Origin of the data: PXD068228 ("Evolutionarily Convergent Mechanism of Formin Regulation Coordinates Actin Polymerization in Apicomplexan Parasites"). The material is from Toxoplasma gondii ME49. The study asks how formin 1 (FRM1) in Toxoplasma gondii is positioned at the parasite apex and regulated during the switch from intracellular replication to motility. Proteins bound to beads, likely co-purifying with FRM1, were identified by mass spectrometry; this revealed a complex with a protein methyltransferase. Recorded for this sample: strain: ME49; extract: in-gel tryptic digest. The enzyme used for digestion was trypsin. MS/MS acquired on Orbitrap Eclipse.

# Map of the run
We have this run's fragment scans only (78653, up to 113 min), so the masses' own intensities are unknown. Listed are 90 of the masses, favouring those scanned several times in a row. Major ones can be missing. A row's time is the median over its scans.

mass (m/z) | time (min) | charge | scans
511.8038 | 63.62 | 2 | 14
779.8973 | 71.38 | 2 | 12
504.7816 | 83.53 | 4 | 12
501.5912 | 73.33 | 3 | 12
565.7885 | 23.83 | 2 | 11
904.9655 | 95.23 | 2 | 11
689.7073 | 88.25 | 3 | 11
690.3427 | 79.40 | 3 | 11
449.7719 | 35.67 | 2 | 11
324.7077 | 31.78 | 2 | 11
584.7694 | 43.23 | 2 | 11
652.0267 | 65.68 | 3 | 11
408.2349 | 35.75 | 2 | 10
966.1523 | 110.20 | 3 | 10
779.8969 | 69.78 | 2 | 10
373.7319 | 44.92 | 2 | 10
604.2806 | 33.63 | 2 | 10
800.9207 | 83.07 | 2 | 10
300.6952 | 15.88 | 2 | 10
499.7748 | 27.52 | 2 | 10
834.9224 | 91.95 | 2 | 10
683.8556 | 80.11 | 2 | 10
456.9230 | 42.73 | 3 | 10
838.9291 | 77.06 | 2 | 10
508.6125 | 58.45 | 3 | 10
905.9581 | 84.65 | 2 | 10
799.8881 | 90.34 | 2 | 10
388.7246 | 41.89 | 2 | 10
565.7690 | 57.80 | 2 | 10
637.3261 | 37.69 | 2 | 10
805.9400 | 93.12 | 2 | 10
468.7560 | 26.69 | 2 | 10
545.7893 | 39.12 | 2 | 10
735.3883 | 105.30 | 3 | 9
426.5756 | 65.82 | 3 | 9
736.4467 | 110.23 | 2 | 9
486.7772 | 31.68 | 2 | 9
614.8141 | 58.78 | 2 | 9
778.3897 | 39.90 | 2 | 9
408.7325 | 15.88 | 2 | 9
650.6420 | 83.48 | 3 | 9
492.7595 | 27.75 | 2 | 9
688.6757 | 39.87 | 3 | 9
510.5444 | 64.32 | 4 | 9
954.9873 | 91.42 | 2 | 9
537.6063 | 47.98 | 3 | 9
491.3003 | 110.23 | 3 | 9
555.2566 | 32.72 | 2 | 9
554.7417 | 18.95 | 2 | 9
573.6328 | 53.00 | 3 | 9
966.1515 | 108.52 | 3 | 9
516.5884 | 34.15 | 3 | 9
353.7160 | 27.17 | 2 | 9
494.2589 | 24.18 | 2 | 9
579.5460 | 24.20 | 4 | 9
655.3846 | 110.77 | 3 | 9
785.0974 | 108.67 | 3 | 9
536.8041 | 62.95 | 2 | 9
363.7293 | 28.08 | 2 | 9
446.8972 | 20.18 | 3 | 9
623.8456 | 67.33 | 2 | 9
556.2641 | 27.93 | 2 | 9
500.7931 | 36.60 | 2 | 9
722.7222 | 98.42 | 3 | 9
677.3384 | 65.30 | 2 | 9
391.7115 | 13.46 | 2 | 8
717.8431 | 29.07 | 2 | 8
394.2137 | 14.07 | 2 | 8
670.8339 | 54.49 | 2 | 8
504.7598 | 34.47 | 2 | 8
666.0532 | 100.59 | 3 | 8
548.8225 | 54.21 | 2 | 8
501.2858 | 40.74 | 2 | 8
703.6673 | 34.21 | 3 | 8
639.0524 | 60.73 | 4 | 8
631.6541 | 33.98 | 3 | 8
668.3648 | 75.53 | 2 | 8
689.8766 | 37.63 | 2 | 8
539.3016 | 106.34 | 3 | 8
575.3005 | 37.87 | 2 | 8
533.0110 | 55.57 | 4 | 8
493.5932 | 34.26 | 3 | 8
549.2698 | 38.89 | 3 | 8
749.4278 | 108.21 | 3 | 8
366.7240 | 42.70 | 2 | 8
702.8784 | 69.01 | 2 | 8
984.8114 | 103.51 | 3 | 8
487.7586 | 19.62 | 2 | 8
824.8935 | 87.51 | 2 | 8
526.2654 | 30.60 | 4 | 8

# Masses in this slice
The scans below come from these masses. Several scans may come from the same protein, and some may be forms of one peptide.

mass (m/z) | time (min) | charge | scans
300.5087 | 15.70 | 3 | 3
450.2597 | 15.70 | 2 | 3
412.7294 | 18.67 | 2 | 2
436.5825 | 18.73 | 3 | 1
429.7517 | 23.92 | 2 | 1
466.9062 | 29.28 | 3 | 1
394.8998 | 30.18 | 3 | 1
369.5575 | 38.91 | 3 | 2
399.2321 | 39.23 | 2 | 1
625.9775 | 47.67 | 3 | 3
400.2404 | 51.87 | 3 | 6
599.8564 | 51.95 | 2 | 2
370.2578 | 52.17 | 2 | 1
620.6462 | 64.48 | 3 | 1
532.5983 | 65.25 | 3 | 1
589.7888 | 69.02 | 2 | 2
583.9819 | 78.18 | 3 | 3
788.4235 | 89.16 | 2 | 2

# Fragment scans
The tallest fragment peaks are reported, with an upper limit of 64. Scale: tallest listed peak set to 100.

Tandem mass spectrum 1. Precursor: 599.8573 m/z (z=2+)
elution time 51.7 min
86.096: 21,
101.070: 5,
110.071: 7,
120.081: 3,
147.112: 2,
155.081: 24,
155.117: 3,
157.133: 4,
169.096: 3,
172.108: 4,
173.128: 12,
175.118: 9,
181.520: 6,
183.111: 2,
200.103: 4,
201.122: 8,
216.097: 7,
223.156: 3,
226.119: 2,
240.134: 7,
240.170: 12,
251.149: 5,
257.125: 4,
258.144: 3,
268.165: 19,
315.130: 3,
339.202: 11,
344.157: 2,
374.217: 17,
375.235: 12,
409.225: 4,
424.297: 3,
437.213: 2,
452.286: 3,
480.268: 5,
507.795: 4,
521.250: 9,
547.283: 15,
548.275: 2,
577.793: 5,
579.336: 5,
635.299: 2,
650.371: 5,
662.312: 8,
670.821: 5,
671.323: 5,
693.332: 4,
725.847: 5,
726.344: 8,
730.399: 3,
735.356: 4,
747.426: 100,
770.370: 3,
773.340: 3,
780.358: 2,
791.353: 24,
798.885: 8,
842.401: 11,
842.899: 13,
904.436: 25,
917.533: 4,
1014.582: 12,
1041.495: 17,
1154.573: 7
Peaks accounted for:
86.096 Imm-L/I
110.071 Imm-H
157.133 a2
175.118 y1
268.165 int. LPG
339.202 b4
374.217 y7 2+
452.286 b5
480.268 y4
507.795 y10 2+
579.336 y5
650.371 y6
730.399 y7-NH3
747.426 y7
917.533 y9
1014.582 y10
Putative peptide: ALPGIPAVAPHR, firm, 99%

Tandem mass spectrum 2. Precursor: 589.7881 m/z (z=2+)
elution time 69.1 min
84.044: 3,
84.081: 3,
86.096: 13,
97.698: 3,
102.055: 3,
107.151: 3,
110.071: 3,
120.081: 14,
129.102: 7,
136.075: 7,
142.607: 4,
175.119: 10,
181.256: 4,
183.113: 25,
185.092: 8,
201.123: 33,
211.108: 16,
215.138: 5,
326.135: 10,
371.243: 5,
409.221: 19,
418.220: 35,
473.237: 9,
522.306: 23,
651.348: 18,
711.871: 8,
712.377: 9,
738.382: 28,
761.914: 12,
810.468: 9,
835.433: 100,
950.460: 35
Peaks accounted for:
84.044 Imm-E-H2O
86.096 Imm-L/I
102.055 a1
120.081 Imm-F
175.119 y1
185.092 int. PS
201.123 a2
211.108 b2-H2O
326.135 b3-H2O
409.221 y3
418.220 y7 2+
522.306 y4
651.348 y5
738.382 y6
835.433 y7
950.460 y8
Putative peptide: EVDPSELFSR, firm, 99%

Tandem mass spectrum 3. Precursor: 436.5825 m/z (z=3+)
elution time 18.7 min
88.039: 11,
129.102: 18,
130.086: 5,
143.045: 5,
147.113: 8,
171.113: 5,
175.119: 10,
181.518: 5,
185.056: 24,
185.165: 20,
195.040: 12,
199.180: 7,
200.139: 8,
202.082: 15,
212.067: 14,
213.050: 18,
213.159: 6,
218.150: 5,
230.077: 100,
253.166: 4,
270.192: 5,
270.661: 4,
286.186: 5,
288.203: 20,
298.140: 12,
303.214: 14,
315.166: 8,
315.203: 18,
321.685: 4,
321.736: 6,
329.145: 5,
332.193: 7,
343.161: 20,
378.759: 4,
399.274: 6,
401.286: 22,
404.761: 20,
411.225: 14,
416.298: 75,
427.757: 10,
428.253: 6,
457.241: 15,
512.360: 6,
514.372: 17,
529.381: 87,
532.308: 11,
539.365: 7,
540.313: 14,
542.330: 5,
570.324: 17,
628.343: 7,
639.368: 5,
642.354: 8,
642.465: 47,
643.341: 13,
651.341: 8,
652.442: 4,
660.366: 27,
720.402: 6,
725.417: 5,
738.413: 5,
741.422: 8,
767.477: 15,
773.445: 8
Peaks accounted for:
129.102 y1-H2O
130.086 y1-NH3
147.113 y1
200.139 b2
218.150 y2
270.661 y5 2+
315.203 y3
457.241 b5
540.313 y5
542.330 a6
570.324 b6
720.402 y7-H2O
738.413 y7
Putative peptide: KAEGALPTPQPAK, good, 90%
Probably mixed in: VLQSLNAK (2+, m/z 436.76): b2 213.159, y3 332.193, b4 428.253, y5 532.308, y6 660.366

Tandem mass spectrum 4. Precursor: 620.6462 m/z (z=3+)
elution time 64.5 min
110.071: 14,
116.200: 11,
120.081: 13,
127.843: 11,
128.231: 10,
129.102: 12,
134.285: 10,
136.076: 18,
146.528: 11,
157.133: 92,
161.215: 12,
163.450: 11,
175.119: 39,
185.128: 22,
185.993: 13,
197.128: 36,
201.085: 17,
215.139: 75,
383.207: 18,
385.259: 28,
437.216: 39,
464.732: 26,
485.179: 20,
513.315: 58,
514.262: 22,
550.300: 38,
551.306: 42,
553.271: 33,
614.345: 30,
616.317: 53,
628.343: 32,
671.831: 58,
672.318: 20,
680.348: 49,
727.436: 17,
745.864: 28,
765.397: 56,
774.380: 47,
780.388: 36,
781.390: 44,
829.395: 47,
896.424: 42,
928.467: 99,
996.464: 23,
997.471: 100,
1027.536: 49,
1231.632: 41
Peaks accounted for:
110.071 Imm-H
120.081 Imm-F
136.076 Imm-Y
157.133 a2
175.119 y1
185.128 b2
383.207 y6 2+
385.259 y3
464.732 y7 2+
513.315 y4
514.262 y8 2+
616.317 y10 2+
628.343 y5
671.831 y11-NH3 2+
680.348 y11 2+
745.864 y12 2+
765.397 y6
774.380 y13 2+
829.395 y14-H2O 2+
928.467 y7
1027.536 y8
1231.632 y10
Putative peptide: AIQGMQGFVYHDQPLR, firm, 99%
Probably mixed in: ELTDTELFDR (2+, m/z 619.80): y3 437.216, y4 550.300, y6 780.388, y8 996.464

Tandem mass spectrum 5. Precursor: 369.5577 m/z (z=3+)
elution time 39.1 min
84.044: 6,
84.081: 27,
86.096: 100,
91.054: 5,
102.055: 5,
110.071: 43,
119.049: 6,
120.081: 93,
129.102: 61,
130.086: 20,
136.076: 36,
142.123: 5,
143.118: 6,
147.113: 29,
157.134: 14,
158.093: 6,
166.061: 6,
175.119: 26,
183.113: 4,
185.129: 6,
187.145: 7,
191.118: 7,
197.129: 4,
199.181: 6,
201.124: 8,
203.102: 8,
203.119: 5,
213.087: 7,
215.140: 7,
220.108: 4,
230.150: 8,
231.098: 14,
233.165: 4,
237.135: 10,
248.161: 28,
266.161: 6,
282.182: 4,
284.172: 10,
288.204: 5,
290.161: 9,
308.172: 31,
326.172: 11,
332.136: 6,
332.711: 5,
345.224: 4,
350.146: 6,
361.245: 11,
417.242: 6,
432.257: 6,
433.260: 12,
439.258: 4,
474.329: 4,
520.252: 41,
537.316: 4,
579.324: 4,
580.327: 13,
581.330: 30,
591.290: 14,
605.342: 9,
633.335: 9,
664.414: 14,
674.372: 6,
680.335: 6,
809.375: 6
Peaks accounted for:
84.081 Imm-K-NH3
86.096 Imm-L/I
110.071 Imm-H
129.102 y1-H2O
130.086 y1-NH3
143.118 a2
147.113 y1
203.119 b4 2+
230.150 y2-H2O
248.161 y2
290.161 b3-H2O
308.172 b3
326.172 int. PDI
350.146 int. HPD
361.245 y3
439.258 int. PDIL
474.329 y4
520.252 b5
605.342 a6
633.335 b6
Putative peptide: AVHPDILITK, firm, 99%

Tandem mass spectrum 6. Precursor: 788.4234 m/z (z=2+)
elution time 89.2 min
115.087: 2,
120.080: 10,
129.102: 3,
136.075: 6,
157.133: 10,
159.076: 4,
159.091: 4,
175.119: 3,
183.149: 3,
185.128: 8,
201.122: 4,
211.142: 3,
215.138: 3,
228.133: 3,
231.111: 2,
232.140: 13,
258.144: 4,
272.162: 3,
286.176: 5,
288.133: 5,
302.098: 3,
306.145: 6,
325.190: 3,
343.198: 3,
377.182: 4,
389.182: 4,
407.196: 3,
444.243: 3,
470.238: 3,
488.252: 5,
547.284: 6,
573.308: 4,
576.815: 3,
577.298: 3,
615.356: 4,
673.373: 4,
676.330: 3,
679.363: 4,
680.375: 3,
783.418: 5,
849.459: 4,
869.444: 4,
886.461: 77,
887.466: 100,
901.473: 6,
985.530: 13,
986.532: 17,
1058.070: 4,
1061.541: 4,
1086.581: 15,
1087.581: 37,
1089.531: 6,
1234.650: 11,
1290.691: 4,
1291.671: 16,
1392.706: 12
Peaks accounted for:
120.080 Imm-F
157.133 a2
175.119 y1
185.128 b2
232.140 y2
272.162 int. LTG
286.176 b3
288.133 int. TGF-H2O
306.145 int. TGF
325.190 b4-H2O
343.198 b4
407.196 int. TGFT
547.284 y5
573.308 b6-H2O
676.330 y6
869.444 y8-NH3
886.461 y8
985.530 y9
1086.581 y10
Putative peptide: ALTGFTVPIESLDGR, firm, 99%

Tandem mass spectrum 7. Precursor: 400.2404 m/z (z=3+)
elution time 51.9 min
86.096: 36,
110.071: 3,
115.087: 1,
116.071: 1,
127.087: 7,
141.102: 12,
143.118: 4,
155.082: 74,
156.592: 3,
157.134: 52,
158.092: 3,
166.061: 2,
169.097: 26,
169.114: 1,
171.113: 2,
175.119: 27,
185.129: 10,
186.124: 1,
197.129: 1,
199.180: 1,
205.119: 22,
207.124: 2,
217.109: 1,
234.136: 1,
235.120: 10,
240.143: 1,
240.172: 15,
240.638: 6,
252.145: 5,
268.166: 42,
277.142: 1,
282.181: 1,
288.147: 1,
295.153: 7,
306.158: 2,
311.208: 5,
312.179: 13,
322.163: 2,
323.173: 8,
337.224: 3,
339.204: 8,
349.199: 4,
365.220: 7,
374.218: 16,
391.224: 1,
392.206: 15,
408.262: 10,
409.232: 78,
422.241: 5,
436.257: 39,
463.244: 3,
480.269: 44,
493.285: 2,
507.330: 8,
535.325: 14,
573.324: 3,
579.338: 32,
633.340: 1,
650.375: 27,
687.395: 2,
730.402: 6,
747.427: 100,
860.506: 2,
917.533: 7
The same neutral mass as scan 1, at another charge and at about the same time. Recurring here: that scan's b4, y1, y4, y5, y6, y7, y7 2+ and y9.
Peaks accounted for:
86.096 Imm-L/I
110.071 Imm-H
127.087 int. PG-CO
141.102 int. PA-CO
143.118 int. GI-CO
155.082 int. PG
156.592 y2 2+
157.134 a2
158.092 y1-NH3
169.097 int. PA
171.113 int. GI
175.119 y1
185.129 b2
205.119 y3 2+
207.124 int. PH-CO
235.120 int. PH
240.638 y4 2+
268.166 int. LPG
282.181 b3
295.153 y2-NH3
306.158 int. APH
311.208 a4
312.179 y2
339.204 b4
365.220 int. PGIP
374.218 y7 2+
391.224 y3-H2O
392.206 y3-NH3
409.232 y3
436.257 int. PGIPA
463.244 y4-NH3
480.269 y4
535.325 int. PGIPAV
579.338 y5
650.375 y6
730.402 y7-NH3
747.427 y7
860.506 y8
917.533 y9
Putative peptide: ALPGIPAVAPHR, firm, 99%

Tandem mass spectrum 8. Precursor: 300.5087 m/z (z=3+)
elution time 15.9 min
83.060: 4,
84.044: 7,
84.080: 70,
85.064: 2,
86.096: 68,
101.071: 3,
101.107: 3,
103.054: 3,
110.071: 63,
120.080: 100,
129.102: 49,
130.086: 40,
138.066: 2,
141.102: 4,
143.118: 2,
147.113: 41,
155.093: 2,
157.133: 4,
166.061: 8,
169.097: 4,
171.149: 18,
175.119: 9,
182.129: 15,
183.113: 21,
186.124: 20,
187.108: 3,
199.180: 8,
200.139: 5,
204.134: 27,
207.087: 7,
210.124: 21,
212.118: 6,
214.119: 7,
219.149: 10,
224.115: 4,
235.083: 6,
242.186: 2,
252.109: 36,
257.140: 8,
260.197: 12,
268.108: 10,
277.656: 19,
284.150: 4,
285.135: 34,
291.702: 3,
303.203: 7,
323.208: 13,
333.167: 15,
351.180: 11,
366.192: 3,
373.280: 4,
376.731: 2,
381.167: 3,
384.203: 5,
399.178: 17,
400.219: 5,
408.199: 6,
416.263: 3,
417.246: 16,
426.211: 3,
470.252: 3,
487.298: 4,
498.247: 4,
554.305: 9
Peaks accounted for:
84.080 Imm-K-NH3
101.107 Imm-K
110.071 Imm-H
120.080 Imm-F
129.102 y1-H2O
130.086 y1-NH3
147.113 y1
171.149 a2
186.124 y2-H2O
187.108 y2-NH3
204.134 y2
277.656 y5 2+
303.203 y3
351.180 int. HNV
384.203 int. VFH
399.178 int. FHN
400.219 y4-NH3
408.199 int. HNVG
417.246 y4
498.247 int. VFHN
554.305 y5
Putative peptide: VVFHNVGK, firm, 99%

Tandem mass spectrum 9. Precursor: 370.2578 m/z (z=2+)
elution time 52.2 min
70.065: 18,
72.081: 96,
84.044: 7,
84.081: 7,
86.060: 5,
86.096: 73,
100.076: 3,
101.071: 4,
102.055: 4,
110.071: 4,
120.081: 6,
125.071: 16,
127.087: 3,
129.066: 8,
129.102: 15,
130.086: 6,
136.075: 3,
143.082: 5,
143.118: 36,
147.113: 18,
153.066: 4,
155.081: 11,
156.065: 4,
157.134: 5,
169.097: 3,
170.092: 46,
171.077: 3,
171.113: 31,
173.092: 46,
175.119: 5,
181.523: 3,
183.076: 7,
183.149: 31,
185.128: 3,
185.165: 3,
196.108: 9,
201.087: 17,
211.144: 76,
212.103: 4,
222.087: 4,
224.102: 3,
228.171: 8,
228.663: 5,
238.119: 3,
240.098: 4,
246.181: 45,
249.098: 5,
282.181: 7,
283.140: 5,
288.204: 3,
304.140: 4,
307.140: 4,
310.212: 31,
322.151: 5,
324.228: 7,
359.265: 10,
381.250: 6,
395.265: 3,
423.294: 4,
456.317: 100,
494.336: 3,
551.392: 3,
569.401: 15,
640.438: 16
Peaks accounted for:
70.065 Imm-P
72.081 Imm-V
84.081 Imm-K-NH3
86.096 Imm-L/I
129.102 y1-H2O
130.086 y1-NH3
143.118 a2
147.113 y1
157.134 int. AI-CO
171.113 b2
183.149 int. IP-CO
185.128 int. AI
211.144 int. IP
228.171 y2-H2O
228.663 y4 2+
246.181 y2
282.181 int. AIP
310.212 int. PLV
324.228 int. IPL
359.265 y3
381.250 b4
395.265 int. AIPL
423.294 int. IPLV
456.317 y4
494.336 b5
569.401 y5
640.438 y6
Putative peptide: VAIPLVK, good, 90%

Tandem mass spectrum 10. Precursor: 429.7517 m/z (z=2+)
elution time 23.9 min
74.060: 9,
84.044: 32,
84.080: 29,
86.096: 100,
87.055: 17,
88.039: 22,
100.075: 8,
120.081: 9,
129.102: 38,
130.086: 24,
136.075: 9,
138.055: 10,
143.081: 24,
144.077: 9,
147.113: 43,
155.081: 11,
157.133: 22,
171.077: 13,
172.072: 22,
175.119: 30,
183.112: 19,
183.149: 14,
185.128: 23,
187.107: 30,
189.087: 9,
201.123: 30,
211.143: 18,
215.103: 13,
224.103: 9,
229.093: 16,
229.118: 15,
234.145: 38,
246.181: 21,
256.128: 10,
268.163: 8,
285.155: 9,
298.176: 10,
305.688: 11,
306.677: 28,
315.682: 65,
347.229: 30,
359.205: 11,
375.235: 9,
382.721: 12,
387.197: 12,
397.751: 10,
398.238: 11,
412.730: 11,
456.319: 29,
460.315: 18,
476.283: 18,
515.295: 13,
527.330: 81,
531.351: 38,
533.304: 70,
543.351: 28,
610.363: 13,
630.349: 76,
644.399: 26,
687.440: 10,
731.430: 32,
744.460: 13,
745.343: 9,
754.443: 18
Peaks accounted for:
74.060 Imm-T
84.080 Imm-K-NH3
88.039 Imm-D
129.102 y1-H2O
130.086 y1-NH3
147.113 y1
187.107 a2
215.103 b2
543.351 y5
644.399 y6
Putative peptide: VDTVVTPK, speculative, 35%

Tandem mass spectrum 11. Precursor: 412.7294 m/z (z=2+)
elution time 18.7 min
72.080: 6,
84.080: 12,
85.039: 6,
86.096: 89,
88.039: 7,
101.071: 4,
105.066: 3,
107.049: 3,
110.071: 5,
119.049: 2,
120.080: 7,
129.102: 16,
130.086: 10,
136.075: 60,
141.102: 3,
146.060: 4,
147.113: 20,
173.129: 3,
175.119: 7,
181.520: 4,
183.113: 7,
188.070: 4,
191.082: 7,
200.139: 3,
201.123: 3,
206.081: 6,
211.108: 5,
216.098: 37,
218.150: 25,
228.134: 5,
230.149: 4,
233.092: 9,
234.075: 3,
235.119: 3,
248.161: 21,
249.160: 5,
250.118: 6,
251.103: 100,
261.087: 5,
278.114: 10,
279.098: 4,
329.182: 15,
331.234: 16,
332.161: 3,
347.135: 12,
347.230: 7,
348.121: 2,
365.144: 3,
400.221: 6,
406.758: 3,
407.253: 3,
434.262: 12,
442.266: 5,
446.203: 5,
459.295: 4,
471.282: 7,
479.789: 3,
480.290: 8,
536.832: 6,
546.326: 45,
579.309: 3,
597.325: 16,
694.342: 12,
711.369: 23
Peaks accounted for:
72.080 Imm-V
84.080 Imm-K-NH3
86.096 Imm-L/I
129.102 y1-H2O
130.086 y1-NH3
136.075 Imm-Y
147.113 y1
200.139 a2
211.108 b2-NH3
228.134 b2
230.149 y2-H2O
248.161 y2
347.135 int. NYS-H2O
347.230 y3
365.144 int. NYS
434.262 y4
579.309 y5-H2O
597.325 y5
694.342 y6-NH3
711.369 y6
Putative peptide: INYSVTK, firm, 99%

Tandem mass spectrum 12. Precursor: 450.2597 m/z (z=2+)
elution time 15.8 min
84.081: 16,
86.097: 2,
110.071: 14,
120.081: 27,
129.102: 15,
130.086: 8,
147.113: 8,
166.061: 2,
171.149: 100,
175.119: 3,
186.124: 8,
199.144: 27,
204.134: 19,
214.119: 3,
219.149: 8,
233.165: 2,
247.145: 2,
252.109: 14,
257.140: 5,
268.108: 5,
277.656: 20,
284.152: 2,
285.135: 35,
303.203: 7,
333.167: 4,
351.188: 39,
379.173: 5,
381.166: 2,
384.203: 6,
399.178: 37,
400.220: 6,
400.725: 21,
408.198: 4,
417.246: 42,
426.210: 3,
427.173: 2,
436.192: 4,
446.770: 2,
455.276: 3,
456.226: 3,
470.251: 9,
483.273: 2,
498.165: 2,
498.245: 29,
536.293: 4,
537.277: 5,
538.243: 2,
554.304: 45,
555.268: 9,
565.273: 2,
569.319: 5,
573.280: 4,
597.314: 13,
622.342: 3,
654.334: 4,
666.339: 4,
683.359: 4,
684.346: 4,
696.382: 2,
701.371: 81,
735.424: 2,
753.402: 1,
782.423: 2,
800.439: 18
The same neutral mass as scan 8, in a different charge state and at about the same time. Shared peaks include scan 8's y1, y2, y3, y4, y5 and y5 2+.
Peaks accounted for:
84.081 Imm-K-NH3
110.071 Imm-H
120.081 Imm-F
129.102 y1-H2O
130.086 y1-NH3
147.113 y1
171.149 a2
186.124 y2-H2O
199.144 b2
204.134 y2
214.119 int. NV
219.149 int. VF-CO
247.145 int. VF
252.109 int. HN
257.140 int. FH-CO
277.656 y5 2+
285.135 int. FH
303.203 y3
351.188 y6 2+
384.203 int. VFH
399.178 int. FHN
400.220 y4-NH3
400.725 y7 2+
408.198 int. HNVG
417.246 y4
455.276 a4
483.273 b4
498.245 int. VFHN
537.277 y5-NH3
554.304 y5
569.319 a5
597.314 b5
684.346 y6-NH3
696.382 b6
701.371 y6
753.402 b7
800.439 y7
Putative peptide: VVFHNVGK, firm, 99%

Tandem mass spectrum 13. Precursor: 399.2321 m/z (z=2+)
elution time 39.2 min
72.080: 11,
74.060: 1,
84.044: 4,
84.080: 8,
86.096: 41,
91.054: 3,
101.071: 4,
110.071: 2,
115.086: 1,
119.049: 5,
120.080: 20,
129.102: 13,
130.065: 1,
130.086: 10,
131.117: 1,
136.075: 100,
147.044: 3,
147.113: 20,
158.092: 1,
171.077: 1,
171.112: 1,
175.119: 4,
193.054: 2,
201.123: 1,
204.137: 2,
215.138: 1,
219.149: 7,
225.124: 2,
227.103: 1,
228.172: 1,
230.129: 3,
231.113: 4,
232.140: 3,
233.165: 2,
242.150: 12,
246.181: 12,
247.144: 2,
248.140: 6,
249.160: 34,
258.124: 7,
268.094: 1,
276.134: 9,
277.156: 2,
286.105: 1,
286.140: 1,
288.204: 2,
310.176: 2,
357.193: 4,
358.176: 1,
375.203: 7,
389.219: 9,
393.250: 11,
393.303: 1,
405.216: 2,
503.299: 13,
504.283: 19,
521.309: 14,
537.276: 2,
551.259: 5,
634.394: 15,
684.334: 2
Peaks accounted for: no ion series assigned
Putative peptide: unassigned

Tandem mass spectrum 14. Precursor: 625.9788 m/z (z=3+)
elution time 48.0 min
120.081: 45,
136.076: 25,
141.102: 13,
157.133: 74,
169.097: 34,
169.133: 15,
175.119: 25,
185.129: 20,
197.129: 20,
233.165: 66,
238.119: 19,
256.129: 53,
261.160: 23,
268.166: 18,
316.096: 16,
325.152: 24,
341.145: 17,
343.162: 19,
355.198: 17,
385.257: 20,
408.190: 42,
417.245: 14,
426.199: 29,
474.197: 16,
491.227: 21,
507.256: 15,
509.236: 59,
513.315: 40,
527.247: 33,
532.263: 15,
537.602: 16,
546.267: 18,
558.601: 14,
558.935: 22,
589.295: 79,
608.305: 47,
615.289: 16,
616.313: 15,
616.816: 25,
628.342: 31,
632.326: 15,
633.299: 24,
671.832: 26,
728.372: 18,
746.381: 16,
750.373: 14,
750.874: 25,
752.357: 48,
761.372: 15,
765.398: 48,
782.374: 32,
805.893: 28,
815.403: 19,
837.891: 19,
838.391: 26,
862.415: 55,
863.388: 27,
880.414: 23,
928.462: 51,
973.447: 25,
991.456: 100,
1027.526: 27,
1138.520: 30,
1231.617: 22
Against scan 4, the neutral mass is about 16.00 Da heavier. The peaks in common include that scan's y3, y4, y5, y6, y7, y8, y10 and y10 2+. Moved by the same mass, divided by the ion's charge: that scan's y13 2+ to 782.374.
Peaks accounted for:
120.081 Imm-F
136.076 Imm-Y
157.133 a2
175.119 y1
185.129 b2
341.145 int. DQP
385.257 y3
513.315 y4
616.313 y10 2+
628.342 y5
671.832 y11-NH3 2+
750.373 y13-CH4SO 2+
750.874 y13-CH4SO 2+ isotope
765.398 y6
782.374 y13 2+
837.891 y14-NH3 2+
838.391 y14-NH3 2+ isotope
928.462 y7
1027.526 y8
1231.617 y10
Putative peptide: AIQGM(ox)QGFVYHDQPLR, firm, 99%

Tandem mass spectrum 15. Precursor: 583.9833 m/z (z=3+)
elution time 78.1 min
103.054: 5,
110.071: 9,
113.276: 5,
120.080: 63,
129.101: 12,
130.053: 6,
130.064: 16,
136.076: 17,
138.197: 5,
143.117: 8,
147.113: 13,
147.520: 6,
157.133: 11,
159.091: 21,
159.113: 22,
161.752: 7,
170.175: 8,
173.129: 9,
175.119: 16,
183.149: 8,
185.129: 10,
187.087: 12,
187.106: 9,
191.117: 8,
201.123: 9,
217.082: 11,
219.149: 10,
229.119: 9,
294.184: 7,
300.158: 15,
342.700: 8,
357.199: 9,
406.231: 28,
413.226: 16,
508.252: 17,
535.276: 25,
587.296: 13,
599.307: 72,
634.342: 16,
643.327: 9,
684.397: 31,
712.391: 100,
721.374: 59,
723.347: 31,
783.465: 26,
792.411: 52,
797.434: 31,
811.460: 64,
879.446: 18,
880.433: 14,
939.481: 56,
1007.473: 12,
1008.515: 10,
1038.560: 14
Peaks accounted for:
120.080 Imm-F
129.101 y1-H2O
147.113 y1
159.091 Imm-W
201.123 int. VE-CO
217.082 int. ES
229.119 int. VE
300.158 b5 2+
406.231 y4
413.226 b4
535.276 y5
599.307 b5
634.342 y6
684.397 a6
712.391 b6
721.374 y7
783.465 a7
792.411 y8
811.460 b7
939.481 y9
Putative peptide: RGQAWIVFASVESATK, firm, 99%

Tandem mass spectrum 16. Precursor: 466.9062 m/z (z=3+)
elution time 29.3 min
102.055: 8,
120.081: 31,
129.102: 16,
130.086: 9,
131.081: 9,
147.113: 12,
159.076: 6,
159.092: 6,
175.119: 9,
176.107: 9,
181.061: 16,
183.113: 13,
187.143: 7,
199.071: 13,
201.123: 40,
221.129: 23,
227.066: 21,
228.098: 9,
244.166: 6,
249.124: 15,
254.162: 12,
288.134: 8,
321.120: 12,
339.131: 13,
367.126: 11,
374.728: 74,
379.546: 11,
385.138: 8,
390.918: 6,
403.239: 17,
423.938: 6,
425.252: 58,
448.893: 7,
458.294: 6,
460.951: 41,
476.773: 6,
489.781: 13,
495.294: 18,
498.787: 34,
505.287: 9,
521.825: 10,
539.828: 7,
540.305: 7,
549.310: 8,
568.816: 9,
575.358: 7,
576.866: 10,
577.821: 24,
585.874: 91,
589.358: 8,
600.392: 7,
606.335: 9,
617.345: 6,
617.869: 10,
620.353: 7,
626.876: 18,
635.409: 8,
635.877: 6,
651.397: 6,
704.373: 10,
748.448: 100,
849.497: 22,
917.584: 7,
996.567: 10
Peaks accounted for:
102.055 a1
120.081 Imm-F
129.102 y1-H2O
130.086 y1-NH3
131.081 int. GT-CO
147.113 y1
159.076 int. GT
221.129 int. TF-CO
227.066 b2-H2O
244.166 y2
249.124 int. TF
254.162 int. PR
374.728 y7 2+
385.138 b4-H2O
425.252 y8 2+
489.781 y9-H2O 2+
495.294 y5
498.787 y9 2+
505.287 int. PRPPG
540.305 y10-H2O 2+
549.310 y10 2+
568.816 y11-H2O 2+
577.821 y11 2+
651.397 y6
748.448 y7
849.497 y8
996.567 y9
Putative peptide: EDGTFTPRPPGPK, firm, 99%

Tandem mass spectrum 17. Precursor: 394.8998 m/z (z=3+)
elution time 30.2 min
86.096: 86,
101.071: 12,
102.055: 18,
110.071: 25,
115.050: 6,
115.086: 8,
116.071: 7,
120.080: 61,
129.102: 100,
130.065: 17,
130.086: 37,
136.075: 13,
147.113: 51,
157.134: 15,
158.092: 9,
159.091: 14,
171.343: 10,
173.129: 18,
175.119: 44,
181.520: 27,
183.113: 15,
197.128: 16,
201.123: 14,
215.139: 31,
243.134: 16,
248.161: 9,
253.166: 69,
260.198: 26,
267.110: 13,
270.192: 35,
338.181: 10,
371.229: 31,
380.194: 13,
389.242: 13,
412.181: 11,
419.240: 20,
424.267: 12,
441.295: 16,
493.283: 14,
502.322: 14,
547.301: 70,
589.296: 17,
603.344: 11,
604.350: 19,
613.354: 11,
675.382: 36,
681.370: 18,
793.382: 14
Peaks accounted for:
86.096 Imm-L/I
101.071 Imm-Q
102.055 Imm-E
129.102 y1-H2O
130.086 y1-NH3
147.113 y1
175.119 b3-H2O 2+
253.166 b2-NH3
260.198 y2
270.192 b2
371.229 y3-H2O
389.242 y3
412.181 int. PGQE
424.267 b4
502.322 y4
613.354 y5-H2O
681.370 b6
Putative peptide: LRPGQEIELK, firm, 99%

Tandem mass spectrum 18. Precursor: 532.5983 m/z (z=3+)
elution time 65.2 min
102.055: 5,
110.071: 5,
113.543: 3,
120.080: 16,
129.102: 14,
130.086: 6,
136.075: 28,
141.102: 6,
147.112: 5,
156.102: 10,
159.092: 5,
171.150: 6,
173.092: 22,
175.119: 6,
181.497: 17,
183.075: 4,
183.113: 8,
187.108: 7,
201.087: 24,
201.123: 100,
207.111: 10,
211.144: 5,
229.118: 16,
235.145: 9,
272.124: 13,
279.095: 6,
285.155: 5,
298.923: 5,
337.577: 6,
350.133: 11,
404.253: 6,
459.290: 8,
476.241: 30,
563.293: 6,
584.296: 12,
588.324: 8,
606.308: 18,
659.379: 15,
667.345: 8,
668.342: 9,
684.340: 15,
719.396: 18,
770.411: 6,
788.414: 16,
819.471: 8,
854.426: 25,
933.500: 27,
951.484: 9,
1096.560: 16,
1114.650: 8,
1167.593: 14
Peaks accounted for:
102.055 Imm-E
129.102 y1-H2O
130.086 y1-NH3
136.075 Imm-Y
147.112 y1
173.092 int. AE-CO
183.075 int. AE-H2O
201.087 int. AE
201.123 a2
229.118 b2
272.124 int. AEA
350.133 int. AYD
404.253 y3
584.296 y10 2+
606.308 y5
684.340 y12 2+
719.396 y6
933.500 y8
1096.560 y9
1167.593 y10
Putative peptide: DIAEAYDVLSDKEK, firm, 99%

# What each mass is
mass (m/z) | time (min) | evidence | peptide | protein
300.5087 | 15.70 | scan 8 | VVFHNVGK | RPL34
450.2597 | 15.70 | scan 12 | VVFHNVGK | RPL34
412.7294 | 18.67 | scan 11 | INYSVTK | RNA recognition motif-containing protein (A0A125YM05)
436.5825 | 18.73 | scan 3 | KAEGALPTPQPAK | RNA recognition motif-containing protein (A0A125YM05)
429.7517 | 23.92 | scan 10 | VDTVVTPK (only a guess) | Heat shock protein 40, putative (A0A125YIC6), if the peptide is right
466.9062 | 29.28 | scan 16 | EDGTFTPRPPGPK | RNA recognition motif-containing protein (A0A125YM05)
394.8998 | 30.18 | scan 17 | LRPGQEIELK | POLR1C
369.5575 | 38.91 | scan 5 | AVHPDILITK | POLR1C
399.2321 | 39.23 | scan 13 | unassigned | -
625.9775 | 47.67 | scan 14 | AIQGM(ox)QGFVYHDQPLR | RNA recognition motif-containing protein (A0A125YM05)
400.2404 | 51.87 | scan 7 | ALPGIPAVAPHR | RPL34
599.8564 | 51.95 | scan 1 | ALPGIPAVAPHR | RPL34
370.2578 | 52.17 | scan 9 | VAIPLVK | Heat shock protein 40, putative (A0A125YIC6)
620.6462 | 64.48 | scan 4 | AIQGMQGFVYHDQPLR | RNA recognition motif-containing protein (A0A125YM05)
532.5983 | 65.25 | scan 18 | DIAEAYDVLSDKEK | Heat shock protein 40, putative (A0A125YIC6)
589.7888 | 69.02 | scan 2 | EVDPSELFSR | Heat shock protein 40, putative (A0A125YIC6)
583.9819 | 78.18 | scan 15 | RGQAWIVFASVESATK | RNA recognition motif-containing protein (A0A125YM05)
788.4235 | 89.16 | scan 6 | ALTGFTVPIESLDGR | Heat shock protein 40, putative (A0A125YIC6)

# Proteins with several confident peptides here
- Scans 1, 7, 8 and 12: 2 peptides of Ribosomal protein RPL34 (RPL34, A0A125YXF3). These scans cover residues 30-37 and 50-61 of its 134 residues.
- Scans 2, 6, 9 and 18: 4 peptides of Heat shock protein 40, putative (TGME49_265310, A0A125YIC6). These scans cover residues 51-64, 99-108 and 253-274 of its 336 residues. Scan 10 may belong here too.
- Scans 3, 4, 11, 14, 15 and 16: 5 peptides of RNA recognition motif-containing protein (TGME49_309800, A0A125YM05). These scans cover residues 156-194, 201-213 and 275-287 of its 385 residues.
- Scans 5 and 17: 2 peptides of DNA-directed RNA polymerase I RPAC1 (POLR1C, A0A125YSE6). These scans cover residues 194-213 of its 346 residues.